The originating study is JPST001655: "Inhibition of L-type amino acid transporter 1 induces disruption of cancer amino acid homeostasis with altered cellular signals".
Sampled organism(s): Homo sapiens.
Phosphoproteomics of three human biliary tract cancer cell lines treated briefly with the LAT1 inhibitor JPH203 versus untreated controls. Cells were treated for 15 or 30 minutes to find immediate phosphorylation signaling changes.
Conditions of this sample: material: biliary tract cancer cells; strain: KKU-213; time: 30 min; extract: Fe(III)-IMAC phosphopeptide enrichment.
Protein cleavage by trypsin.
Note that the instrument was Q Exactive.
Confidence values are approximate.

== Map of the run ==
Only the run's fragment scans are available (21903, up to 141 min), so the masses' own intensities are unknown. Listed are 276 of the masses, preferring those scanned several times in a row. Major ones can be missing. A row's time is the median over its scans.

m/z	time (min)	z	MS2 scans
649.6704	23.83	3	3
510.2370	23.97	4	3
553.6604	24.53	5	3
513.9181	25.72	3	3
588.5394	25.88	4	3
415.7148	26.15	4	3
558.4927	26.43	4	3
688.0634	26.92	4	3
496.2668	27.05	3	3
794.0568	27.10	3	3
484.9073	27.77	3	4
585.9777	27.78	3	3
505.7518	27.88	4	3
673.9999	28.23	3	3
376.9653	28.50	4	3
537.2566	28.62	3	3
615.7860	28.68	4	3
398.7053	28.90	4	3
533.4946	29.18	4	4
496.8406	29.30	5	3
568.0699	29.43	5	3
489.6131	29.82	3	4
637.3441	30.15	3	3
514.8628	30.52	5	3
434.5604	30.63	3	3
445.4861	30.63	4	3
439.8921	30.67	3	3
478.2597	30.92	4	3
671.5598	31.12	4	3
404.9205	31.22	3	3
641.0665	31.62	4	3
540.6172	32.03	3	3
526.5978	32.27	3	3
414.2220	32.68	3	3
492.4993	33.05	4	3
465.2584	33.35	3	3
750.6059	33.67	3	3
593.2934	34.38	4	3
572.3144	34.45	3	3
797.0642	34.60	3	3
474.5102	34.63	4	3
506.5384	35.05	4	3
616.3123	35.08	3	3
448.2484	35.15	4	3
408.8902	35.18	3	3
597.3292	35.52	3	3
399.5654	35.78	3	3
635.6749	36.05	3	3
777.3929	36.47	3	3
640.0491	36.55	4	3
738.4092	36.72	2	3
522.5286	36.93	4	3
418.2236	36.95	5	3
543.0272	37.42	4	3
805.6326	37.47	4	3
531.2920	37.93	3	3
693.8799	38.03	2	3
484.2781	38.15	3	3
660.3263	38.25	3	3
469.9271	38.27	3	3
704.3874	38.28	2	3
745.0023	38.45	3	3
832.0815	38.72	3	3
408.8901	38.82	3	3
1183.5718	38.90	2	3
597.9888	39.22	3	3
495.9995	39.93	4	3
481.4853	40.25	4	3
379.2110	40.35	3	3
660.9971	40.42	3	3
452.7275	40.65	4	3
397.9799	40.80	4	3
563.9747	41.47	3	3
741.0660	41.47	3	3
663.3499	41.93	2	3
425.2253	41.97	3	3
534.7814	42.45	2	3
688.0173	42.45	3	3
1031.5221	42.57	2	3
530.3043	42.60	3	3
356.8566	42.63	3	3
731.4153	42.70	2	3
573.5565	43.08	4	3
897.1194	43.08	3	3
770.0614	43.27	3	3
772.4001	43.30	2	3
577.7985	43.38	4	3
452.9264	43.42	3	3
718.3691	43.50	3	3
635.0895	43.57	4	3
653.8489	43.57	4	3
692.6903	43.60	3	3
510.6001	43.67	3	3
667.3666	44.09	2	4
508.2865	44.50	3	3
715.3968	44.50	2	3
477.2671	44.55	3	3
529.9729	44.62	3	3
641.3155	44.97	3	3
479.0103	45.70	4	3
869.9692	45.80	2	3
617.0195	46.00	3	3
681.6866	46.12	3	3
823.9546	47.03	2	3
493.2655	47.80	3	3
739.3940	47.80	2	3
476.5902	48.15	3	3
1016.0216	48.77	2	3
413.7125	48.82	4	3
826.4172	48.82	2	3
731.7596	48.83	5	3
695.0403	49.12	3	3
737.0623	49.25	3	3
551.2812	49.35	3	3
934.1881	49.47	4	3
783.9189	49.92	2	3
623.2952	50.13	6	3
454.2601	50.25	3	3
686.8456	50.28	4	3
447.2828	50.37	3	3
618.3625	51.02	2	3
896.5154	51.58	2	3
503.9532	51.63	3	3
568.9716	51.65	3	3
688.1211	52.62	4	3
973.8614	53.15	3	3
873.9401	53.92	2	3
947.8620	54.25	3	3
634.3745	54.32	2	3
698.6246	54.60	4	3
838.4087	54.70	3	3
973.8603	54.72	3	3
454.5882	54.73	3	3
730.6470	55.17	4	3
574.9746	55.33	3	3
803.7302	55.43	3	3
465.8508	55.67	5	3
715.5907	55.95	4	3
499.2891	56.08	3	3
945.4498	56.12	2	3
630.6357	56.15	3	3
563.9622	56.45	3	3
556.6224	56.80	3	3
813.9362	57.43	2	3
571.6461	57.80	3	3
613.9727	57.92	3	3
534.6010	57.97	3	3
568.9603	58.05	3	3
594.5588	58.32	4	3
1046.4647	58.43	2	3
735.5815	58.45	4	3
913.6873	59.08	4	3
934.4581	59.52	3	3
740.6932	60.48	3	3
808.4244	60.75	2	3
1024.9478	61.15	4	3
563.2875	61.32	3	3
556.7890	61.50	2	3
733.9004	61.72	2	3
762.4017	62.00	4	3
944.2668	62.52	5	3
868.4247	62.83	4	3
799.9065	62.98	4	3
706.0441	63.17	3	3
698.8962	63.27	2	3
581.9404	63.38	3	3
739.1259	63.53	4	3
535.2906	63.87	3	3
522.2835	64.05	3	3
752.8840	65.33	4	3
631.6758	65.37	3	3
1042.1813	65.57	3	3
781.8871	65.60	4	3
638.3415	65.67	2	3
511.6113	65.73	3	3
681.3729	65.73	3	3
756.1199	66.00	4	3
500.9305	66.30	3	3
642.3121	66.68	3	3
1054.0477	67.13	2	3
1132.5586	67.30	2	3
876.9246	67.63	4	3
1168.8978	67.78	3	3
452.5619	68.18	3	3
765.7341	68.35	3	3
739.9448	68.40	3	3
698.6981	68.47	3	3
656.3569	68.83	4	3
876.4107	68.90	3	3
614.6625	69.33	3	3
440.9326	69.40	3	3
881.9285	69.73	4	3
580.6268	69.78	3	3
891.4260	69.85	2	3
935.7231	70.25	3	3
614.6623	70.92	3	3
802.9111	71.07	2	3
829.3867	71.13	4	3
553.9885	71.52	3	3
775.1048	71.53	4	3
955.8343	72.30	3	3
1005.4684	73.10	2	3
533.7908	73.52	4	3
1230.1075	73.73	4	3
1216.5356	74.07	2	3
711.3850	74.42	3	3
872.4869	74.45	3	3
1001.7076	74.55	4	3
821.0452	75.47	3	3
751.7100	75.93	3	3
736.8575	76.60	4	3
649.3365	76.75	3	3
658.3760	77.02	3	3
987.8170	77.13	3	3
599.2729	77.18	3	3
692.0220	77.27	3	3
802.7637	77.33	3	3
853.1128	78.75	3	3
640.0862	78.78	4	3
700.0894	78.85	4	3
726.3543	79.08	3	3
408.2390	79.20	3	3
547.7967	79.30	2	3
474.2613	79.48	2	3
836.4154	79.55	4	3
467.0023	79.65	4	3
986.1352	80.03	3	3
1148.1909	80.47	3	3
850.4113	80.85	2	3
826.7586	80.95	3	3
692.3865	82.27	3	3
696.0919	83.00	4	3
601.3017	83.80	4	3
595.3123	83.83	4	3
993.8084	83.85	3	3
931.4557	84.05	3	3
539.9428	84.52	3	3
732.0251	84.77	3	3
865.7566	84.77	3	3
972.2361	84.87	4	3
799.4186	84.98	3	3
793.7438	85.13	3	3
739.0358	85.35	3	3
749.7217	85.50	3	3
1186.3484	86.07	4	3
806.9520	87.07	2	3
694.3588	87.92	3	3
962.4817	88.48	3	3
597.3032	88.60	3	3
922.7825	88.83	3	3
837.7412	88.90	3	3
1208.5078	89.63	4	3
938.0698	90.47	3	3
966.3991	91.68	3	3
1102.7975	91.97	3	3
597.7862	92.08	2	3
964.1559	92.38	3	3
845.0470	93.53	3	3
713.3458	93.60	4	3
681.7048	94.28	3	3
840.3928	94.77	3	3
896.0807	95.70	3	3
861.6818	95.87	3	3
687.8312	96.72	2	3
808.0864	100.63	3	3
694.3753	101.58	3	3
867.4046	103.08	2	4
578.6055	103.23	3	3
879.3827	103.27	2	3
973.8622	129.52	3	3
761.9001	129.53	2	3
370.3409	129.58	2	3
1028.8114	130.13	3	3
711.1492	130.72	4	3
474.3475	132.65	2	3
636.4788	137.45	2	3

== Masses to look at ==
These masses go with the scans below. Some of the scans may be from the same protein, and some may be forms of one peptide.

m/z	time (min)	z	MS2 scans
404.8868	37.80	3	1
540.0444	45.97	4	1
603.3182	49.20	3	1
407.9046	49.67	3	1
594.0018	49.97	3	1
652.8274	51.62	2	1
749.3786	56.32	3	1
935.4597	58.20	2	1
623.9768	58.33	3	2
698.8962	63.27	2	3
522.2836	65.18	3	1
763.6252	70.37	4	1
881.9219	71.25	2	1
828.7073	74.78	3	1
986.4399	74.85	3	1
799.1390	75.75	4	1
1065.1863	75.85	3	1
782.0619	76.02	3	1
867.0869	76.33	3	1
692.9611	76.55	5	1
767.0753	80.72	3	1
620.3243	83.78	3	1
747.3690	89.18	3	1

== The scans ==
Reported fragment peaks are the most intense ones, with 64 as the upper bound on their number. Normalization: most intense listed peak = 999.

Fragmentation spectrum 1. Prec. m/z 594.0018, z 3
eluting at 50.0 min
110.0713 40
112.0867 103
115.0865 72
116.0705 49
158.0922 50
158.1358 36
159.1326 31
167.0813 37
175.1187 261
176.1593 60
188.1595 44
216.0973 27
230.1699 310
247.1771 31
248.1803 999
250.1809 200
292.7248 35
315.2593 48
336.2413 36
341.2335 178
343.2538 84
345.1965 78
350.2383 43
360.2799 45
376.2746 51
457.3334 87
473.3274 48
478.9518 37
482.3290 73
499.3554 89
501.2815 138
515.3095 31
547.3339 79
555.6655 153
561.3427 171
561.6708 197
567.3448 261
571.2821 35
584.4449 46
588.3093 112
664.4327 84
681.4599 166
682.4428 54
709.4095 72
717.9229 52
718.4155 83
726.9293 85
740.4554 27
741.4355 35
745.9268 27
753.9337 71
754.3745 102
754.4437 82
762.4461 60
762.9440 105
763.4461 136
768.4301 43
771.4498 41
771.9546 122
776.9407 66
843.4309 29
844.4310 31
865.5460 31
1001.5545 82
Fragment matches: no assignments
Potential peptides: unknown

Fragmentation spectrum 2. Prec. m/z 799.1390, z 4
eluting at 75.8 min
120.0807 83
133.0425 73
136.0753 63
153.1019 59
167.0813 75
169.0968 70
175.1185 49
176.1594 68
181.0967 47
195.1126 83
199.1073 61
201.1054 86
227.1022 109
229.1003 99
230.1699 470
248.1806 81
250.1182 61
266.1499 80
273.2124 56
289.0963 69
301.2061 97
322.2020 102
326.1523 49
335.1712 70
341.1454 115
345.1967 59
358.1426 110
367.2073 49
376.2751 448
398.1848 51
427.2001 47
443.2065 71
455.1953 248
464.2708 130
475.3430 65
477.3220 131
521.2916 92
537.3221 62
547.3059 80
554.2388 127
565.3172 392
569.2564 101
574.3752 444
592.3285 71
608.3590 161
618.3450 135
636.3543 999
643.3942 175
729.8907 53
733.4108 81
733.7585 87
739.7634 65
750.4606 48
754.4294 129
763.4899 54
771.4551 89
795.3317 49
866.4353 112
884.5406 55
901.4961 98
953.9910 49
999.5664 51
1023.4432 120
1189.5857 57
Fragment matches: y1 = 376.2751, y2 = 477.3220, y3 = 574.3752, b1 = 301.2061, b2 = 464.2708, b3 = 565.3172, b4 = 636.3543, b5 = 733.4108, b7 = 901.4961, b9 = 1189.5857, y4-98 = 643.3942, y4-98(2+) = 322.2020, y5-98 = 771.4551, y6-98 = 884.5406, y7-98 = 999.5664, y15-98(2+) = 953.9910, b3-18 = 547.3059, b4-18 = 618.3450, a1 = 273.2124, a3 = 537.3221, a4 = 608.3590, AP internal = 169.0968, PT-18 internal = 181.0967, PP internal = 195.1126, PT internal = 199.1073, PM-28 internal = 201.1054, EP internal = 227.1022, PM internal = 229.1003, APP internal = 266.1499, C[Carbamidomethyl]Q internal = 289.0963, PPM internal = 326.1523, PEN internal = 341.1454, PME internal = 358.1426, PPME internal = 455.1953, PPAC[Carbamidomethyl]Q internal = 554.2388, PENLD internal = 569.2564, imm(C(cam)) = 133.0425, imm(Y) = 136.0753, tag ion = 230.1699
Potential peptides:
1) [TMT6plex]-AYTAPPAC[Carbamidomethyl]QPPMEPENLDLQS[Phospho]PTK[TMT6plex] | near certain, 99%
From: B-cell lymphoma 6 protein (BCL6, P41182)

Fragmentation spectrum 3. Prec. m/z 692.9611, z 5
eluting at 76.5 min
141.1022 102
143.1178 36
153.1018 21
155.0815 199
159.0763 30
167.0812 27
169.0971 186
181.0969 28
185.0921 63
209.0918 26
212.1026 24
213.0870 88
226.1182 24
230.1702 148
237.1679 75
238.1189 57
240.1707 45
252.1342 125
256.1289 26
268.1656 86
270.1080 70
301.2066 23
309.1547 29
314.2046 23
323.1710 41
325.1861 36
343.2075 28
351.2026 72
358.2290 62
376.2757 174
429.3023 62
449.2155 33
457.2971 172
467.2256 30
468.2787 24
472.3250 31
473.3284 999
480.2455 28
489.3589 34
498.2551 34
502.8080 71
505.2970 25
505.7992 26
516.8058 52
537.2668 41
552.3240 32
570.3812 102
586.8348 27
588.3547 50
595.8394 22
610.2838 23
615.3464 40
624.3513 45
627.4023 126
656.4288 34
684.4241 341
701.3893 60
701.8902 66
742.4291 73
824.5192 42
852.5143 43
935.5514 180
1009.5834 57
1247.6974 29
Fragment matches: y1 = 376.2757, y2 = 473.3284, y2(2+) = 237.1679, y3 = 588.3547, y4(2+) = 343.2075, y5 = 742.4291, y8 = 1009.5834, y8(2+) = 505.2970, b1 = 301.2066, b2 = 358.2290, b3 = 457.2971, b4 = 570.3812, b5 = 627.4023, b6 = 684.4241, b8 = 852.5143, b9-98 = 935.5514, b13-98 = 1247.6974, a3 = 429.3023, a6 = 656.4288, a8 = 824.5192, PA-28 internal = 141.1022, GP internal = 155.0815, AS internal = 159.0763, PA internal = 169.0971, PD-28 internal = 185.0921, GGP internal = 212.1026, PD internal = 213.0870, GPA internal = 226.1182, PAS-18 internal = 238.1189, PGP internal = 252.1342, PAS internal = 256.1289, PAV internal = 268.1656, GPD internal = 270.1080, GPGP internal = 309.1547, PGPA internal = 323.1710, LGGP internal = 325.1861, PASGPG internal = 467.2256, PAVTE internal = 498.2551, PGLGPD internal = 537.2668, tag ion = 230.1702, y8(2+)+i = 505.7992
Potential peptides:
1) [TMT6plex]-AGVLGGPAT[Phospho]PASGPGPASAEPAVTEPGLGPDPK[TMT6plex] | very likely, 90%
From: DNA methyltransferase 1-associated protein 1 (DMAP1, Q9NPF5)

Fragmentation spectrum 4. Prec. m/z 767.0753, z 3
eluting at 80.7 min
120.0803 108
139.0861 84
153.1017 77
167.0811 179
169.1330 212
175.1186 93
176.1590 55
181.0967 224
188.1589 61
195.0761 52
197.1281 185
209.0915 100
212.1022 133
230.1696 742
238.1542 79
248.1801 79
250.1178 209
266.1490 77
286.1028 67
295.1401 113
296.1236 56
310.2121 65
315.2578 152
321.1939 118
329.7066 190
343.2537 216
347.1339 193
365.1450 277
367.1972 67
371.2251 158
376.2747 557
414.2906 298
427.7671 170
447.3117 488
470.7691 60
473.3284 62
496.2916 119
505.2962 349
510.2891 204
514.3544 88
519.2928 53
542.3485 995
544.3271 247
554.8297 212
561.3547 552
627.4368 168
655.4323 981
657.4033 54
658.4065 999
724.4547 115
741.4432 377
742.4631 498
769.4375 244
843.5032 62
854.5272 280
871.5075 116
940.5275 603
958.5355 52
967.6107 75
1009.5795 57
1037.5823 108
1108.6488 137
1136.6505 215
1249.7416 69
Fragment matches: y1 = 376.2747, y2 = 447.3117, y3 = 561.3547, y4 = 658.4065, y4(2+) = 329.7066, b1 = 343.2537, b2 = 414.2906, b3 = 542.3485, b4 = 655.4323, b5 = 742.4631, b6 = 871.5075, y3-17 = 544.3271, y4-17(2+) = 321.1939, y5-98 = 741.4432, y5-98(2+) = 371.2251, y6-98 = 854.5272, y6-98(2+) = 427.7671, y7-98 = 967.6107, b5-18 = 724.4547, b7-98 = 940.5275, b8-98 = 1037.5823, b9-98 = 1136.6505, b10-98 = 1249.7416, a1 = 315.2578, a3 = 514.3544, a4 = 627.4368, PV-28 internal = 169.1330, PV internal = 197.1281, PN internal = 212.1022, PVI internal = 310.2121, tag ion = 230.1696
Potential peptides:
1) [TMT6plex]-IAQLSES[Phospho]PVILT[Phospho]PNAK[TMT6plex] | near certain, 99%
From: Rho GTPase-activating protein 11A (ARHGAP11A, Q6P4F7)

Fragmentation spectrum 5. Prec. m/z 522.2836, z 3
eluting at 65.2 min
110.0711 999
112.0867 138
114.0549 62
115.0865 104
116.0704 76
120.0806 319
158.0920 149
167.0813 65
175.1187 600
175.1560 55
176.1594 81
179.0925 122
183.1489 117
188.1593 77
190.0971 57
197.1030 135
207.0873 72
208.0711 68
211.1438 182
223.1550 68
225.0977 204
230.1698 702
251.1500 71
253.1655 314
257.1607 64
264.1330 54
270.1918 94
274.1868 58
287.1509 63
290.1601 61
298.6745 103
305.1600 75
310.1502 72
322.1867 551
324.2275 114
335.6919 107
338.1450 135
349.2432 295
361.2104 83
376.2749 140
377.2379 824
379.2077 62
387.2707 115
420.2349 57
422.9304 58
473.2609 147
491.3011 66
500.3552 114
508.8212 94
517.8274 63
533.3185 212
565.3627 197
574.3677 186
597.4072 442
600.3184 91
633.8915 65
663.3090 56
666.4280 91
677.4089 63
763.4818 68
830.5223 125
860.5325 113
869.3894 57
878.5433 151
Fragment matches: y1 = 175.1187, y2 = 274.1868, y3 = 387.2707, y4 = 500.3552, y5 = 597.4072, b1 = 114.0549, b3 = 338.1450, y1-17 = 158.0920, y2-17 = 257.1607, y6-98 = 666.4280, y7-98 = 763.4818, y8-98 = 860.5325, y9-98(2+) = 508.8212, y10-98(2+) = 565.3627, y11-98(2+) = 633.8915, y12-98(2+) = 677.4089, a3 = 310.1502, PLL internal = 324.2275, imm(H) = 110.0711, imm(R-17) = 112.0867
Potential peptides:
1) [Acetyl]-ASHLRPPS[Phospho]PLLVR | near certain, 99%
From: E3 ubiquitin-protein ligase DTX3L (DTX3L, Q8TDB6)

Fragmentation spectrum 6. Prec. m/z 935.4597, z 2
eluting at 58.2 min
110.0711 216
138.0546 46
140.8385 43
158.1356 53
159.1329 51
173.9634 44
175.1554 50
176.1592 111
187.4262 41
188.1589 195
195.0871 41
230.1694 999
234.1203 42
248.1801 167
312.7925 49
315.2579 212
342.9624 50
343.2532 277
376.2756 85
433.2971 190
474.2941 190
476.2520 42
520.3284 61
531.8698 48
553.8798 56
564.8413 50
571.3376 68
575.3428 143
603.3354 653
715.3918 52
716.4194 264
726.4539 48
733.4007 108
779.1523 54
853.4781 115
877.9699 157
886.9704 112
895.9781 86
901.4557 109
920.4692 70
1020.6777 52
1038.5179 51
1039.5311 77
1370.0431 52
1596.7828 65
Fragment matches: y1 = 376.2756, y2 = 433.2971, y3 = 520.3284, b1 = 343.2532, b2 = 474.2941, b3 = 603.3354, b4 = 716.4194, b5 = 853.4781, y6-98 = 733.4007, a1 = 315.2579, a3 = 575.3428, HG internal = 195.0871, imm(H) = 110.0711, tag ion = 230.1694
Potential peptides:
1) [TMT6plex]-LMELHGEGSS[Phospho]SGK[TMT6plex] | toss-up, 50%
2) [TMT6plex]-LMELHGEGS[Phospho]SSGK[TMT6plex] | toss-up, 45%
The peaks do not settle the modification site.
From: Small ribosomal subunit protein eS1 (RPS3A, P61247)

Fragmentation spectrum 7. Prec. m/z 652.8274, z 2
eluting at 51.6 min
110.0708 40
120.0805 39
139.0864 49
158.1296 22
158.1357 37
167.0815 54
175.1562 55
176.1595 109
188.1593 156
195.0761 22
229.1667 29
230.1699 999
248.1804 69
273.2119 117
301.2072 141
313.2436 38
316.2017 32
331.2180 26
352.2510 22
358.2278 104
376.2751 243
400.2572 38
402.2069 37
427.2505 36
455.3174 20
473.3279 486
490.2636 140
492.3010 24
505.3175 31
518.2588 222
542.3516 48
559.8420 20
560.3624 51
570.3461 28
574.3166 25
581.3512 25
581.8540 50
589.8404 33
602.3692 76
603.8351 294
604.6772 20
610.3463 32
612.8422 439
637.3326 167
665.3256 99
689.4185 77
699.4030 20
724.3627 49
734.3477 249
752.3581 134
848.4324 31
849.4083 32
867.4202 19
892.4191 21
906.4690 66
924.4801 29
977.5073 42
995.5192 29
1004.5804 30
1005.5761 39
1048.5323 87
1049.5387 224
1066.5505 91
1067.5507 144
Fragment matches: y1 = 376.2751, y2 = 473.3279, b1 = 301.2072, b2 = 358.2278, b3 = 518.2588, b4 = 665.3256, y2-18 = 455.3174, y3-98 = 542.3516, y4-98 = 689.4185, y6-98 = 906.4690, b5-98 = 734.3477, a1 = 273.2119, a3 = 490.2636, a4 = 637.3326, precursor-98(2+) = 603.8351, imm(F) = 120.0805, tag ion = 230.1699
Potential peptides:
1) [TMT6plex]-AGC[Carbamidomethyl]FS[Phospho]PK[TMT6plex] | near certain, 99%
From: Rho GTPase-activating protein 11A (ARHGAP11A, Q6P4F7)

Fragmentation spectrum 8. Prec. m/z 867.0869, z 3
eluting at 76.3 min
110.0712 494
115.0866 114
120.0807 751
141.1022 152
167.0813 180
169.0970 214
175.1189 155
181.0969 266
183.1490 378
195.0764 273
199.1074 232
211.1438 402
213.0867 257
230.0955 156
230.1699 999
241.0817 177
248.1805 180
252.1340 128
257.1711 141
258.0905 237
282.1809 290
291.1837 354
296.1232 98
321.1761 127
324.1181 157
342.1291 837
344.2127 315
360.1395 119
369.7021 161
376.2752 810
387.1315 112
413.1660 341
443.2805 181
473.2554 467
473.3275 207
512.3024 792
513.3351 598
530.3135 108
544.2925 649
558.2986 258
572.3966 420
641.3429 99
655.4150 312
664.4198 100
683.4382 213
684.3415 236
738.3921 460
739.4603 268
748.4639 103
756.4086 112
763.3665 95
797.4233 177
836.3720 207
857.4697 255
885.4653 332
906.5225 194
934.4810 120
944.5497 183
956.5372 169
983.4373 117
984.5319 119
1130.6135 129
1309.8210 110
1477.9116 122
Fragment matches: y1 = 376.2752, y2 = 513.3351, y2(2+) = 257.1711, y4 = 683.4382, y7 = 944.5497, y9 = 1130.6135, b1 = 344.2127, b2 = 443.2805, b5 = 836.3720, b6 = 983.4373, b3-98 = 512.3024, b5-98 = 738.3921, b6-98 = 885.4653, b7-98 = 984.5319, PC[Carbamidomethyl]E internal = 387.1315, imm(H) = 110.0712, imm(F) = 120.0807, tag ion = 230.1699
Potential peptides:
1) [TMT6plex]-NVS[Phospho]PEFVPC[Carbamidomethyl]EGEGGFGLHK[TMT6plex] at M+1 | very likely, 90%
From: Centrosomal protein of 152 kDa (CEP152, O94986)

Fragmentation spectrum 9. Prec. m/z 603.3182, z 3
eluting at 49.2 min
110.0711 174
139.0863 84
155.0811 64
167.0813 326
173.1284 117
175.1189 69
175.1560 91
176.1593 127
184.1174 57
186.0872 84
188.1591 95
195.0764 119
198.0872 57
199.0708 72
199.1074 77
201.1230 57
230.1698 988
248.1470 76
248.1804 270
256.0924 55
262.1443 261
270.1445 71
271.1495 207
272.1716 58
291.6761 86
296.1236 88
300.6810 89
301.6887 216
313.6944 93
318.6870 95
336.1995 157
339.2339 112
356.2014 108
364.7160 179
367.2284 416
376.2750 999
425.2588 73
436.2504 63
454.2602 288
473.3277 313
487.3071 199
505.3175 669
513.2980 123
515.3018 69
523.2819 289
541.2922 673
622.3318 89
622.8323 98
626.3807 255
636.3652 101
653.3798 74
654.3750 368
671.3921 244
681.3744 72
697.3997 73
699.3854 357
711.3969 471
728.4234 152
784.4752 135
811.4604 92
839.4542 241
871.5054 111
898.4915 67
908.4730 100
Fragment matches: y1 = 376.2750, y2 = 505.3175, y3(2+) = 301.6887, b1 = 367.2284, b1(2+) = 184.1174, b2 = 454.2602, b3 = 541.2922, b3(2+) = 271.1495, b4 = 654.3750, b5 = 711.3969, b5(2+) = 356.2014, b6 = 839.4542, y2-18 = 487.3071, y4-98 = 671.3921, y4-98(2+) = 336.1995, y5-98 = 784.4752, y6-98 = 871.5054, b2-18 = 436.2504, b3-18 = 523.2819, b3-18(2+) = 262.1443, b4-18 = 636.3652, b4-18(2+) = 318.6870, b7-18 = 908.4730, a1 = 339.2339, a3 = 513.2980, a4 = 626.3807, a6 = 811.4604, SL-28 internal = 173.1284, GQ internal = 186.0872, SL internal = 201.1230, imm(H) = 110.0711, tag ion = 230.1698
Potential peptides:
1) [TMT6plex]-HSSLGQSLS[Phospho]PEK[TMT6plex] | near certain, 99%
From: Retroelement silencing factor 1 (RESF1, Q9HCM1)

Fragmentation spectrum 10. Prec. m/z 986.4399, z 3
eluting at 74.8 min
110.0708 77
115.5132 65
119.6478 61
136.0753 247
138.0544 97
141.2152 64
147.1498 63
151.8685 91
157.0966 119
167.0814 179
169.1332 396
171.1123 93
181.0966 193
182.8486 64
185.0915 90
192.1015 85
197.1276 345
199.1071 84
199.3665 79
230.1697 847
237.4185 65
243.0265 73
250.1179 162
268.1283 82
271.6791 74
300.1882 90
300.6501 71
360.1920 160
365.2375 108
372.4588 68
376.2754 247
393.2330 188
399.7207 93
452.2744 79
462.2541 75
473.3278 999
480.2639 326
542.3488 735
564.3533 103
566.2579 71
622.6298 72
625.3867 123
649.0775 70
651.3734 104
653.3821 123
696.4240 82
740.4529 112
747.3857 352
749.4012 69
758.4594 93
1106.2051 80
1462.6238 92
Fragment matches: no assignments
Potential peptides: no reliable match

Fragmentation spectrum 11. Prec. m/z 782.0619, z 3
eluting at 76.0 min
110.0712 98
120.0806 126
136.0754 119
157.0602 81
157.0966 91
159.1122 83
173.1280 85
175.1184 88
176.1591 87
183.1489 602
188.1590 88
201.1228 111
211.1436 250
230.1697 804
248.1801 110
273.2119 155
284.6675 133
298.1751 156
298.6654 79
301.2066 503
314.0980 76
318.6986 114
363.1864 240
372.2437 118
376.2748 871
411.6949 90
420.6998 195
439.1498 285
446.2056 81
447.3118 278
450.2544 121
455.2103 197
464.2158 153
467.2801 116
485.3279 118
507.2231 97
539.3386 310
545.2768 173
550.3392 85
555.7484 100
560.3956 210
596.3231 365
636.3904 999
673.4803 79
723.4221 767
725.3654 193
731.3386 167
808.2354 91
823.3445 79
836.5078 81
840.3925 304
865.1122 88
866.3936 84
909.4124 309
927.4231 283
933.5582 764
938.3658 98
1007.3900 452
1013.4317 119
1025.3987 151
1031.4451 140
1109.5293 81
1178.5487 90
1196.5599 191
Fragment matches: y1 = 376.2748, y2 = 539.3386, y3 = 636.3904, y3(2+) = 318.6986, y4 = 723.4221, y5 = 836.5078, y6 = 933.5582, y6(2+) = 467.2801, b1 = 301.2066, b5 = 823.3445, b6 = 938.3658, b7 = 1025.3987, b4-98 = 596.3231, b5-98 = 725.3654, b6-98 = 840.3925, b7-98 = 927.4231, b7-18 = 1007.3900, a1 = 273.2119, SL-28 internal = 173.1280, PI-28 internal = 183.1489, SL internal = 201.1228, PI internal = 211.1436, PIS internal = 298.1751, imm(Y) = 136.0754, tag ion = 230.1697
Potential peptides:
1) [TMT6plex]-APS[Phospho]EEDSLSSVPISPYK[TMT6plex] | near certain, 99%
From: Small ribosomal subunit protein mS40 (MRPS18B, Q9Y676)

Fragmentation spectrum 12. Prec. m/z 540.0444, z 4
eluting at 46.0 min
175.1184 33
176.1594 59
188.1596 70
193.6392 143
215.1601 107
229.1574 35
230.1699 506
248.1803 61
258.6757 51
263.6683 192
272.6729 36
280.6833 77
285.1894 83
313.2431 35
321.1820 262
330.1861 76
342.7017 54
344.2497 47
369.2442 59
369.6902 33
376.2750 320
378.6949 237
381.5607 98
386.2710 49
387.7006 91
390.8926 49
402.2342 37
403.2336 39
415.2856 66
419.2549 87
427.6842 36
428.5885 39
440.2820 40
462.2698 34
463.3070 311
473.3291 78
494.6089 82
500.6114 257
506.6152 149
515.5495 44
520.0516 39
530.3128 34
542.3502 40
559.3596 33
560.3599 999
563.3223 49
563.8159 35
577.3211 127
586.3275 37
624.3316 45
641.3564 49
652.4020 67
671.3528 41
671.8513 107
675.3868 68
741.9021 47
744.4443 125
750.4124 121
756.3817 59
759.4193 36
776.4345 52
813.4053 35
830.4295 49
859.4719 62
Fragment matches: y1 = 376.2750, y2 = 463.3070, y3 = 560.3599, y3(2+) = 280.6833, y4 = 675.3868, y5 = 776.4345, y8(2+) = 652.4020, b1 = 386.2710, b1(2+) = 193.6392, b2(2+) = 229.1574, b5(2+) = 427.6842, y3-18 = 542.3502, b2-17 = 440.2820, b3-98(2+) = 263.6683, b4-98 = 641.3564, b4-98(2+) = 321.1820, b5-98 = 756.3817, b5-98(2+) = 378.6949, b6-98 = 813.4053, b10-98(2+) = 750.4124, precursor-98(4+) = 515.5495, GK[TMT6plex] internal = 415.2856, DGK[TMT6plex] internal = 530.3128, tag ion = 230.1699
Potential peptides:
1) [TMT6plex]-RAS[Phospho]DDGK[TMT6plex]LTDPSK[TMT6plex] | near certain, 99%
From: RAF proto-oncogene serine/threonine-protein kinase (RAF1, P04049)

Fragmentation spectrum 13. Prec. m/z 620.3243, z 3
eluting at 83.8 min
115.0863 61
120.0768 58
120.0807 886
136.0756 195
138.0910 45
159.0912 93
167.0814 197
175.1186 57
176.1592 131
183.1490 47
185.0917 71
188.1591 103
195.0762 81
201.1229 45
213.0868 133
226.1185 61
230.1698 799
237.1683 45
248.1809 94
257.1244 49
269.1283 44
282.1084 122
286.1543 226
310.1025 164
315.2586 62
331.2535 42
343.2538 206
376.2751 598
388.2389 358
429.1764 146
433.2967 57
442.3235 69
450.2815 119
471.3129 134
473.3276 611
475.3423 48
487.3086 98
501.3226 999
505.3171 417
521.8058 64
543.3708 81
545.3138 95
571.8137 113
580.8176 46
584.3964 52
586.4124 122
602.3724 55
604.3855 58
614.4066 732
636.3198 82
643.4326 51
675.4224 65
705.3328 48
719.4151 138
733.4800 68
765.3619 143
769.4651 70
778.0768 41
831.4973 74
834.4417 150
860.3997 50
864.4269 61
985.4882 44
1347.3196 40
Fragment matches: y1 = 376.2751, y2 = 505.3171, y4 = 719.4151, y5 = 834.4417, b2 = 388.2389, b3 = 501.3226, b4 = 614.4066, y2-18 = 487.3086, a3 = 473.3276, a4 = 586.4124, PD-28 internal = 185.0917, PD internal = 213.0868, imm(F) = 120.0807, tag ion = 230.1698
Potential peptides:
1) [TMT6plex]-TGLLFS[Phospho]PDVDEK[TMT6plex] | near certain, 98%
From: Rho GTPase-activating protein 11A (ARHGAP11A, Q6P4F7)

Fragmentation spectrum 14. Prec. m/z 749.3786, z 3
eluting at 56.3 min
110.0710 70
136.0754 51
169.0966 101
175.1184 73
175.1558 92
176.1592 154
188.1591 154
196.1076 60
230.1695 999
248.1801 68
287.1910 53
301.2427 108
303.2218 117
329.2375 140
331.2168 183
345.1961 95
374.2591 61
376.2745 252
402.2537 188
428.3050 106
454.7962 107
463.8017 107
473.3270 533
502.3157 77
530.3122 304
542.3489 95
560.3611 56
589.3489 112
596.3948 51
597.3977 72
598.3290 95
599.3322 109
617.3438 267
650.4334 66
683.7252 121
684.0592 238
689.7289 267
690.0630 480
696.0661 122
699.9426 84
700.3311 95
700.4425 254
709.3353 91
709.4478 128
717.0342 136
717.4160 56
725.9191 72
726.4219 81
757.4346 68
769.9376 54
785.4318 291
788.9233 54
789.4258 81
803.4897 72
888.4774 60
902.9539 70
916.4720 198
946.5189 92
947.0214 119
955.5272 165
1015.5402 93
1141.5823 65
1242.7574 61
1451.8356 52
Fragment matches: y1 = 376.2745, y2 = 473.3270, b1 = 331.2168, b2 = 402.2537, b3 = 530.3122, b4 = 617.3438, b6 = 785.4318, b7 = 916.4720, b8 = 1015.5402, y3-98 = 542.3489, y6-98(2+) = 454.7962, b4-18 = 599.3322, b10-98 = 1141.5823, a1 = 303.2218, a2 = 374.2591, a3 = 502.3157, a4 = 589.3489, a6 = 757.4346, a7 = 888.4774, tag ion = 230.1695
Potential peptides:
1) [TMT6plex]-TAQSPAMVGS[Phospho]PIRS[Phospho]PK[TMT6plex] at M+1 | near certain, 99%
From: Transcription initiation factor TFIID subunit 3 (TAF3, Q5VWG9)

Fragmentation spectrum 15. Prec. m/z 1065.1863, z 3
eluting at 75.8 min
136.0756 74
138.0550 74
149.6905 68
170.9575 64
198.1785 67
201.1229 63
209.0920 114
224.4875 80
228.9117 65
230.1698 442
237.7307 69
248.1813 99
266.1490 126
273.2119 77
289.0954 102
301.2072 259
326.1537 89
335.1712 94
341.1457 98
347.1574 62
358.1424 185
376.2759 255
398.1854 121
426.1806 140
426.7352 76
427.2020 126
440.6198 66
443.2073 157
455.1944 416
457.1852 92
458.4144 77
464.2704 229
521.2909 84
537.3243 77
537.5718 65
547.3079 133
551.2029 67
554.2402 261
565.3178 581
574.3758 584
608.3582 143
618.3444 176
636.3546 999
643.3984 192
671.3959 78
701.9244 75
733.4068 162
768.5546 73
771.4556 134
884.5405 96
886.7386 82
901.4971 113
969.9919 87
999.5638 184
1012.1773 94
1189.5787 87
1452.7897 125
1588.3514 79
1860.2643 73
The same neutral mass as scan 2, at another charge and at about the same time. Shared peaks include scan 2's b2, b3, b4, b5, b7, b9, y1 and y3.
Fragment matches: y1 = 376.2759, y3 = 574.3758, b1 = 301.2072, b2 = 464.2704, b3 = 565.3178, b4 = 636.3546, b5 = 733.4068, b7 = 901.4971, b9 = 1189.5787, y4-98 = 643.3984, y5-98 = 771.4556, y6-98 = 884.5405, y7-98 = 999.5638, y11-98 = 1452.7897, b3-18 = 547.3079, b4-18 = 618.3444, a1 = 273.2119, a3 = 537.3243, a4 = 608.3582, APP internal = 266.1490, C[Carbamidomethyl]Q internal = 289.0954, PPM internal = 326.1537, PEN internal = 341.1457, PME internal = 358.1424, PPAC[Carbamidomethyl] internal = 426.1806, PPME internal = 455.1944, PAC[Carbamidomethyl]Q internal = 457.1852, PPAC[Carbamidomethyl]Q internal = 554.2402, imm(Y) = 136.0756, tag ion = 230.1698
Potential peptides:
1) [TMT6plex]-AYTAPPAC[Carbamidomethyl]QPPMEPENLDLQS[Phospho]PTK[TMT6plex] | near certain, 99%
From: B-cell lymphoma 6 protein (BCL6, P41182)

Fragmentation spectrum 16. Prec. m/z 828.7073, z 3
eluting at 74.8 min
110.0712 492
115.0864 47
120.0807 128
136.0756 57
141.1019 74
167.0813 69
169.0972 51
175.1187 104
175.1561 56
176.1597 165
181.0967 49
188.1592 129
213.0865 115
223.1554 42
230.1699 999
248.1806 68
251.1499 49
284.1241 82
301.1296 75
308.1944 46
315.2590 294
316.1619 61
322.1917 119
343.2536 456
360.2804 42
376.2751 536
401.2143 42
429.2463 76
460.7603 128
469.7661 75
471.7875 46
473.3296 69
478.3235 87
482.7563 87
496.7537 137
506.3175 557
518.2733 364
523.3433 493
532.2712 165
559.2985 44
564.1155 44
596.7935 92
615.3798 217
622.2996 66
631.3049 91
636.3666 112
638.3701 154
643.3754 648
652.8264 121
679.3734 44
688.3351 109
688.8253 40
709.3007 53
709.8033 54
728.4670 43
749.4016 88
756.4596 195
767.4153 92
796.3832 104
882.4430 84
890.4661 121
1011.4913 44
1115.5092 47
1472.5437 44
Fragment matches: y1 = 376.2751, y2 = 523.3433, y3 = 638.3701, y4 = 767.4153, y5 = 882.4430, y6 = 1011.4913, b1 = 343.2536, b2 = 506.3175, y4-18 = 749.4016, a1 = 315.2590, a2 = 478.3235, imm(F) = 120.0807, imm(Y) = 136.0756, tag ion = 230.1699
Potential peptides:
1) [TMT6plex]-IYQFPDC[Carbamidomethyl]DSDEDEDFK[TMT6plex] at M+3 | toss-up, 50%
2) [TMT6plex]-IYQ[Deamidated]FPDC[Carbamidomethyl]DSDEDEDFK[TMT6plex] at M+2 | toss-up, 45%
The 1 Da shift has two readings: isotope or deamidation.
From: Isoform 7 of Septin-4 (SEPTIN4, O43236-7) (or a close relative)

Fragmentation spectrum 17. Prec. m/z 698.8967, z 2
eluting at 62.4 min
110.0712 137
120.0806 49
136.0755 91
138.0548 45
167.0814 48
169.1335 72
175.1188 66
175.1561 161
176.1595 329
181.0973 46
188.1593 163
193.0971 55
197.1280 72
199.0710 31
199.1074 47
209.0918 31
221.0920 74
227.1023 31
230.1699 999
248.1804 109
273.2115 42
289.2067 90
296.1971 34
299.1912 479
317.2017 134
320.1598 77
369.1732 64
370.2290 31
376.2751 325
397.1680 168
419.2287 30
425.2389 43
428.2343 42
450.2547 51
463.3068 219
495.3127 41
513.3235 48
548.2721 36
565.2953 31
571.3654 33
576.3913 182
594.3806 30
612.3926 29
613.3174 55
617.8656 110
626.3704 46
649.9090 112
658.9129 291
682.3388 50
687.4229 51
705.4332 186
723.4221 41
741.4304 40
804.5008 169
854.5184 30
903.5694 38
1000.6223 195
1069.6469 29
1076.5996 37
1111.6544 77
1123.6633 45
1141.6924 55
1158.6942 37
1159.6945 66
Fragment matches: y1 = 376.2751, y2 = 463.3068, y3 = 576.3913, y4 = 705.4332, y5 = 804.5008, y6 = 903.5694, y7 = 1000.6223, b1 = 397.1680, y4-18 = 687.4229, b3-98 = 495.3127, b4-98 = 594.3806, b5-98 = 723.4221, a1 = 369.1732, a3 = 565.2953, precursor-98(2+) = 649.9090, PVV internal = 296.1971, PVVE internal = 425.2389, tag ion = 230.1699
Potential peptides:
1) [TMT6plex]-S[Phospho]PVVELSK[TMT6plex] | near certain, 99%
From: Beta-adrenergic receptor kinase 1 (GRK2, P25098)

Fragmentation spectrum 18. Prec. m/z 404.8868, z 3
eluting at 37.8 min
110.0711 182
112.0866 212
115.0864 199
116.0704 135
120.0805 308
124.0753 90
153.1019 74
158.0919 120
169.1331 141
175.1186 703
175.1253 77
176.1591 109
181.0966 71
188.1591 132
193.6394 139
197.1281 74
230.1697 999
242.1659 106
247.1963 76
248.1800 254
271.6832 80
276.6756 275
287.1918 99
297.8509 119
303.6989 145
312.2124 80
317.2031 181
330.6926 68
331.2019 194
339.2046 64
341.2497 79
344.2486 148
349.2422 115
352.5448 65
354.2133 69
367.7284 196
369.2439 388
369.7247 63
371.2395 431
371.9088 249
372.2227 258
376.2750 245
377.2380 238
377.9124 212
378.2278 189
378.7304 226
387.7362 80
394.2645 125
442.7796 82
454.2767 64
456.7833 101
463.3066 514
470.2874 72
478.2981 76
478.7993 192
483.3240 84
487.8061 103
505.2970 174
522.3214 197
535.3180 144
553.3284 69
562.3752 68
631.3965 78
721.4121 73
Fragment matches: y1 = 175.1186, y3 = 371.2395, b1 = 377.2380, b2 = 505.2970, b3(2+) = 331.2019, y1-17 = 158.0919, y3-17 = 354.2133, y4-98 = 454.2767, y6-98(2+) = 369.7247, a1 = 349.2422, precursor-98(3+) = 372.2227, imm(R-17) = 112.0866, imm(F) = 120.0805, tag ion = 230.1697
Potential peptides:
1) [TMT6plex]-FQRT[Phospho]PVR | near certain, 99%
From: Rho GTPase-activating protein 11A (ARHGAP11A, Q6P4F7)

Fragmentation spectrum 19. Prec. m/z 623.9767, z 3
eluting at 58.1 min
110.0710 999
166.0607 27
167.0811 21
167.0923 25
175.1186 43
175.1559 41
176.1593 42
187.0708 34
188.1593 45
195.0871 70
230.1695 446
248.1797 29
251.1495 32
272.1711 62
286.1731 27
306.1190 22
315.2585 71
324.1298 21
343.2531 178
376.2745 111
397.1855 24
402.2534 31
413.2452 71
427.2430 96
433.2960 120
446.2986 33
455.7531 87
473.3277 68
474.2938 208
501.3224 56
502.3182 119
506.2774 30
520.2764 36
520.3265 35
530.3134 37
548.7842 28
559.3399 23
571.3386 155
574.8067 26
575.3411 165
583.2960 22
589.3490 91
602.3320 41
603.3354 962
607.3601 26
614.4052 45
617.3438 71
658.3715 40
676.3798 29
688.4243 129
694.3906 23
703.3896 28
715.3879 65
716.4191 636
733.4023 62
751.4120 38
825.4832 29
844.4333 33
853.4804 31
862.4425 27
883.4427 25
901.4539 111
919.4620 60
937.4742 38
Fragment matches: y1 = 376.2745, y2 = 433.2960, y3 = 520.3265, y4 = 607.3601, b1 = 343.2531, b2 = 474.2938, b3 = 603.3354, b4 = 716.4191, b5 = 853.4804, b5(2+) = 427.2430, b6(2+) = 455.7531, b7(2+) = 520.2764, b8(2+) = 548.7842, y3-18 = 502.3182, y4-18 = 589.3490, y5-98 = 676.3798, y6-98 = 733.4023, y7-98 = 862.4425, y8-98 = 919.4620, b9-98(2+) = 583.2960, a1 = 315.2585, a2 = 446.2986, a3 = 575.3411, a4 = 688.4243, a5 = 825.4832, HG-28 internal = 167.0923, GE internal = 187.0708, HG internal = 195.0871, LH internal = 251.1495, HGE-18 internal = 306.1190, HGE internal = 324.1298, imm(H) = 110.0710, tag ion = 230.1695
Potential peptides:
1) [TMT6plex]-LMELHGEGS[Phospho]SSGK[TMT6plex] | very likely, 95%
From: Small ribosomal subunit protein eS1 (RPS3A, P61247)

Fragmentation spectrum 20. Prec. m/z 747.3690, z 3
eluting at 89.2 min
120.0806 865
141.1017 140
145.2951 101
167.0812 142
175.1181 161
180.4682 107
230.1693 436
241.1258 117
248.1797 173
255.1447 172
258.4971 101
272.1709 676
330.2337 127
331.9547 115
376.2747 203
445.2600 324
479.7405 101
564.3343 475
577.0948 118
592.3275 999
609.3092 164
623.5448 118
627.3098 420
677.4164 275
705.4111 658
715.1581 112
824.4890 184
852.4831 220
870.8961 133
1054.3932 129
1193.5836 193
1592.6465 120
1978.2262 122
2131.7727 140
Fragment matches: y1 = 175.1181, y2 = 272.1709, y5 = 627.3098, b3 = 445.2600, b4 = 592.3275, b5 = 705.4111, b6 = 852.4831, y2-17 = 255.1447, y11-98 = 1193.5836, a2 = 330.2337, a4 = 564.3343, a5 = 677.4164, a6 = 824.4890, imm(F) = 120.0806, tag ion = 230.1693
Potential peptides:
1) [TMT6plex]-GASFLFPPAESLS[Phospho]PEEPR | likely, 75%
2) [TMT6plex]-GASFLFPPAES[Phospho]LSPEEPR | long shot, 15%
The peaks do not settle the modification site.
From: Inositol-trisphosphate 3-kinase B (ITPKB, P27987)

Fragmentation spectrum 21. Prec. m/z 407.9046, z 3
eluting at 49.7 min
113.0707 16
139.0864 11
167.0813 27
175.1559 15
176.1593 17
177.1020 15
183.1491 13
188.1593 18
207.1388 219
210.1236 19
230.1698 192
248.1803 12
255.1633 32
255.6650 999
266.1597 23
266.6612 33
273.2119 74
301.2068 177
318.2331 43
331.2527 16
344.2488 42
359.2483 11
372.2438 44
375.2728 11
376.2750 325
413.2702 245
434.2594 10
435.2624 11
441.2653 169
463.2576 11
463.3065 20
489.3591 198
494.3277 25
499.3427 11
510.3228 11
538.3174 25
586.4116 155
Fragment matches: y1 = 376.2750, y2 = 489.3591, y3 = 586.4116, b1 = 301.2068, b2 = 372.2438, y1-17 = 359.2483, b3-98 = 441.2653, b4-98 = 538.3174, a1 = 273.2119, a2 = 344.2488, tag ion = 230.1698
Potential peptides:
1) [TMT6plex]-AAS[Phospho]PPLK[TMT6plex] | near certain, 99%
From: E3 ubiquitin-protein ligase DTX3L (DTX3L, Q8TDB6)

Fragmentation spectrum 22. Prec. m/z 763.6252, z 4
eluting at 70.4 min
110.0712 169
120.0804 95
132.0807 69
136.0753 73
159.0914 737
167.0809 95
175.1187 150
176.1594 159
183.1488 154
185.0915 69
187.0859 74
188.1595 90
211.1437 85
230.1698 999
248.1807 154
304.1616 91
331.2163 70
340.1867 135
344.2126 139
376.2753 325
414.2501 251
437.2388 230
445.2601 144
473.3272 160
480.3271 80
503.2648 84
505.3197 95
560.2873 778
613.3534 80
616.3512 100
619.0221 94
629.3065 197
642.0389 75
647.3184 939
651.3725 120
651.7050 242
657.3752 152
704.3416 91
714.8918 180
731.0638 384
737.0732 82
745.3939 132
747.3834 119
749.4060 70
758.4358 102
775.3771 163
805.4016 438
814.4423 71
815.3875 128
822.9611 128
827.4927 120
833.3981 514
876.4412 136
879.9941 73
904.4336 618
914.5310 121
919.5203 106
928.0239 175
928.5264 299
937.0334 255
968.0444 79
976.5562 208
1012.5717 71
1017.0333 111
Fragment matches: y1 = 376.2753, y2 = 505.3197, y3(2+) = 331.2163, b1 = 344.2126, b2 = 445.2601, b3 = 560.2873, b4 = 647.3184, b5 = 833.3981, b6 = 904.4336, y5-98 = 827.4927, y5-98(2+) = 414.2501, b4-18 = 629.3065, b5-18 = 815.3875, a5 = 805.4016, a6 = 876.4412, PL-28 internal = 183.1488, PL internal = 211.1437, PLE internal = 340.1867, PPLE internal = 437.2388, imm(H) = 110.0712, imm(W) = 159.0914, tag ion = 230.1698
Potential peptides:
1) [TMT6plex]-NTDSWAPPLEIVNHRS[Phospho]PS[Phospho]REK[TMT6plex] | near certain, 99%
From: Ribonuclease 3 (DROSHA, Q9NRR4)

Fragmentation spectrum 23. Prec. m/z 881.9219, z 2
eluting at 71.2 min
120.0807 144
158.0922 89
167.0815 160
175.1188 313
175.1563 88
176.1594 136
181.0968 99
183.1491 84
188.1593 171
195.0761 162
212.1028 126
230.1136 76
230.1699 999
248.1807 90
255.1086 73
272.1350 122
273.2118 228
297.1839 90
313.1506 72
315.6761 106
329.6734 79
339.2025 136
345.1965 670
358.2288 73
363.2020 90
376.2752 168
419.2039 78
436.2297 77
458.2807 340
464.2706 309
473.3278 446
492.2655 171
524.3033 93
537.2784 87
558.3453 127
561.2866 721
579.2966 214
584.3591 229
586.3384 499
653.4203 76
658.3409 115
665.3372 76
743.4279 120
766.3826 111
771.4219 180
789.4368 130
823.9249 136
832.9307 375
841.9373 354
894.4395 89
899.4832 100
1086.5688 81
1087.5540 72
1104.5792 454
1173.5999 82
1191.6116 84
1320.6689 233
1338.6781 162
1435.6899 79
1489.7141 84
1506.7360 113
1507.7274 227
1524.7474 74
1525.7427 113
Fragment matches: y1 = 175.1188, y3 = 436.2297, y4 = 537.2784, y5 = 665.3372, y6 = 766.3826, y7 = 894.4395, y9 = 1104.5792, b1 = 345.1965, b2 = 492.2655, y1-17 = 158.0922, y2-17 = 272.1350, y3-17 = 419.2039, y9-18 = 1086.5688, y9-17 = 1087.5540, y10-98 = 1173.5999, y11-98 = 1320.6689, b3-98 = 561.2866, b4-98 = 658.3409, b5-98 = 771.4219, b6-98 = 899.4832, a2 = 464.2706, precursor-98(2+) = 832.9307, QT-18 internal = 212.1028, QT internal = 230.1136, PLQ internal = 339.2025, imm(F) = 120.0807, tag ion = 230.1699
Potential peptides:
1) [TMT6plex]-DFS[Phospho]PLQTQTFNR | near certain, 99%
From: Rho GTPase-activating protein 11A (ARHGAP11A, Q6P4F7)

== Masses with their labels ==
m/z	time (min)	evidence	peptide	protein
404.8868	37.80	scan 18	[TMT6plex]-FQRT[Phospho]PVR	ARHGAP11A
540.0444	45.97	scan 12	[TMT6plex]-RAS[Phospho]DDGK[TMT6plex]LTDPSK[TMT6plex]	RAF1
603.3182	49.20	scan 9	[TMT6plex]-HSSLGQSLS[Phospho]PEK[TMT6plex]	RESF1
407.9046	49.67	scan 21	[TMT6plex]-AAS[Phospho]PPLK[TMT6plex]	DTX3L
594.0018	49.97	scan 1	unlabelled	-
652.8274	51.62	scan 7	[TMT6plex]-AGC[Carbamidomethyl]FS[Phospho]PK[TMT6plex]	ARHGAP11A
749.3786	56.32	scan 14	[TMT6plex]-TAQSPAMVGS[Phospho]PIRS[Phospho]PK[TMT6plex] at M+1	TAF3
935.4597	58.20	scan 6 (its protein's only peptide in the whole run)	[TMT6plex]-LMELHGEGSS[Phospho]SGK[TMT6plex] (site uncertain)	RPS3A (rests on one peptide)
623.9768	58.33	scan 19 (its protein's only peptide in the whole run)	[TMT6plex]-LMELHGEGS[Phospho]SSGK[TMT6plex]	RPS3A (rests on one peptide)
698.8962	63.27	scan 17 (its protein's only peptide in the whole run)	[TMT6plex]-S[Phospho]PVVELSK[TMT6plex]	GRK2 (rests on one peptide)
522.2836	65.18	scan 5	[Acetyl]-ASHLRPPS[Phospho]PLLVR	DTX3L
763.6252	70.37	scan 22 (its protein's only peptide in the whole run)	[TMT6plex]-NTDSWAPPLEIVNHRS[Phospho]PS[Phospho]REK[TMT6plex]	DROSHA (rests on one peptide)
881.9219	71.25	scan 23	[TMT6plex]-DFS[Phospho]PLQTQTFNR	ARHGAP11A
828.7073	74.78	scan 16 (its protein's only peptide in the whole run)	[TMT6plex]-IYQFPDC[Carbamidomethyl]DSDEDEDFK[TMT6plex] at M+3 (uncertain)	SEPTIN4 (or a close relative) (rests on one peptide)
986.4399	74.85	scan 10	unlabelled	-
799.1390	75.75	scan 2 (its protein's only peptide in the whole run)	[TMT6plex]-AYTAPPAC[Carbamidomethyl]QPPMEPENLDLQS[Phospho]PTK[TMT6plex]	BCL6 (rests on one peptide)
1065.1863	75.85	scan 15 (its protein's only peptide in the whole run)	[TMT6plex]-AYTAPPAC[Carbamidomethyl]QPPMEPENLDLQS[Phospho]PTK[TMT6plex]	BCL6 (rests on one peptide)
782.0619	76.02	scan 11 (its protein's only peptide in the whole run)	[TMT6plex]-APS[Phospho]EEDSLSSVPISPYK[TMT6plex]	MRPS18B (rests on one peptide)
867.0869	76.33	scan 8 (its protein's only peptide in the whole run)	[TMT6plex]-NVS[Phospho]PEFVPC[Carbamidomethyl]EGEGGFGLHK[TMT6plex] at M+1	CEP152 (rests on one peptide)
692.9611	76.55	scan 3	[TMT6plex]-AGVLGGPAT[Phospho]PASGPGPASAEPAVTEPGLGPDPK[TMT6plex]	DMAP1
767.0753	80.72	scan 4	[TMT6plex]-IAQLSES[Phospho]PVILT[Phospho]PNAK[TMT6plex]	ARHGAP11A
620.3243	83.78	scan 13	[TMT6plex]-TGLLFS[Phospho]PDVDEK[TMT6plex]	ARHGAP11A
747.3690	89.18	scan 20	[TMT6plex]-GASFLFPPAESLS[Phospho]PEEPR (site uncertain)	ITPKB

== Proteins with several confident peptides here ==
- Scans 4, 7, 13, 18 and 23: 5 peptides of Rho GTPase-activating protein 11A (ARHGAP11A, Q6P4F7). These scans cover residues 312-327, 418-424, 479-490, 673-684 and 833-839 of its 1023 residues.
- Scans 5 and 21: 2 peptides of E3 ubiquitin-protein ligase DTX3L (DTX3L, Q8TDB6). These scans cover residues 2-14 and 537-543 of its 740 residues.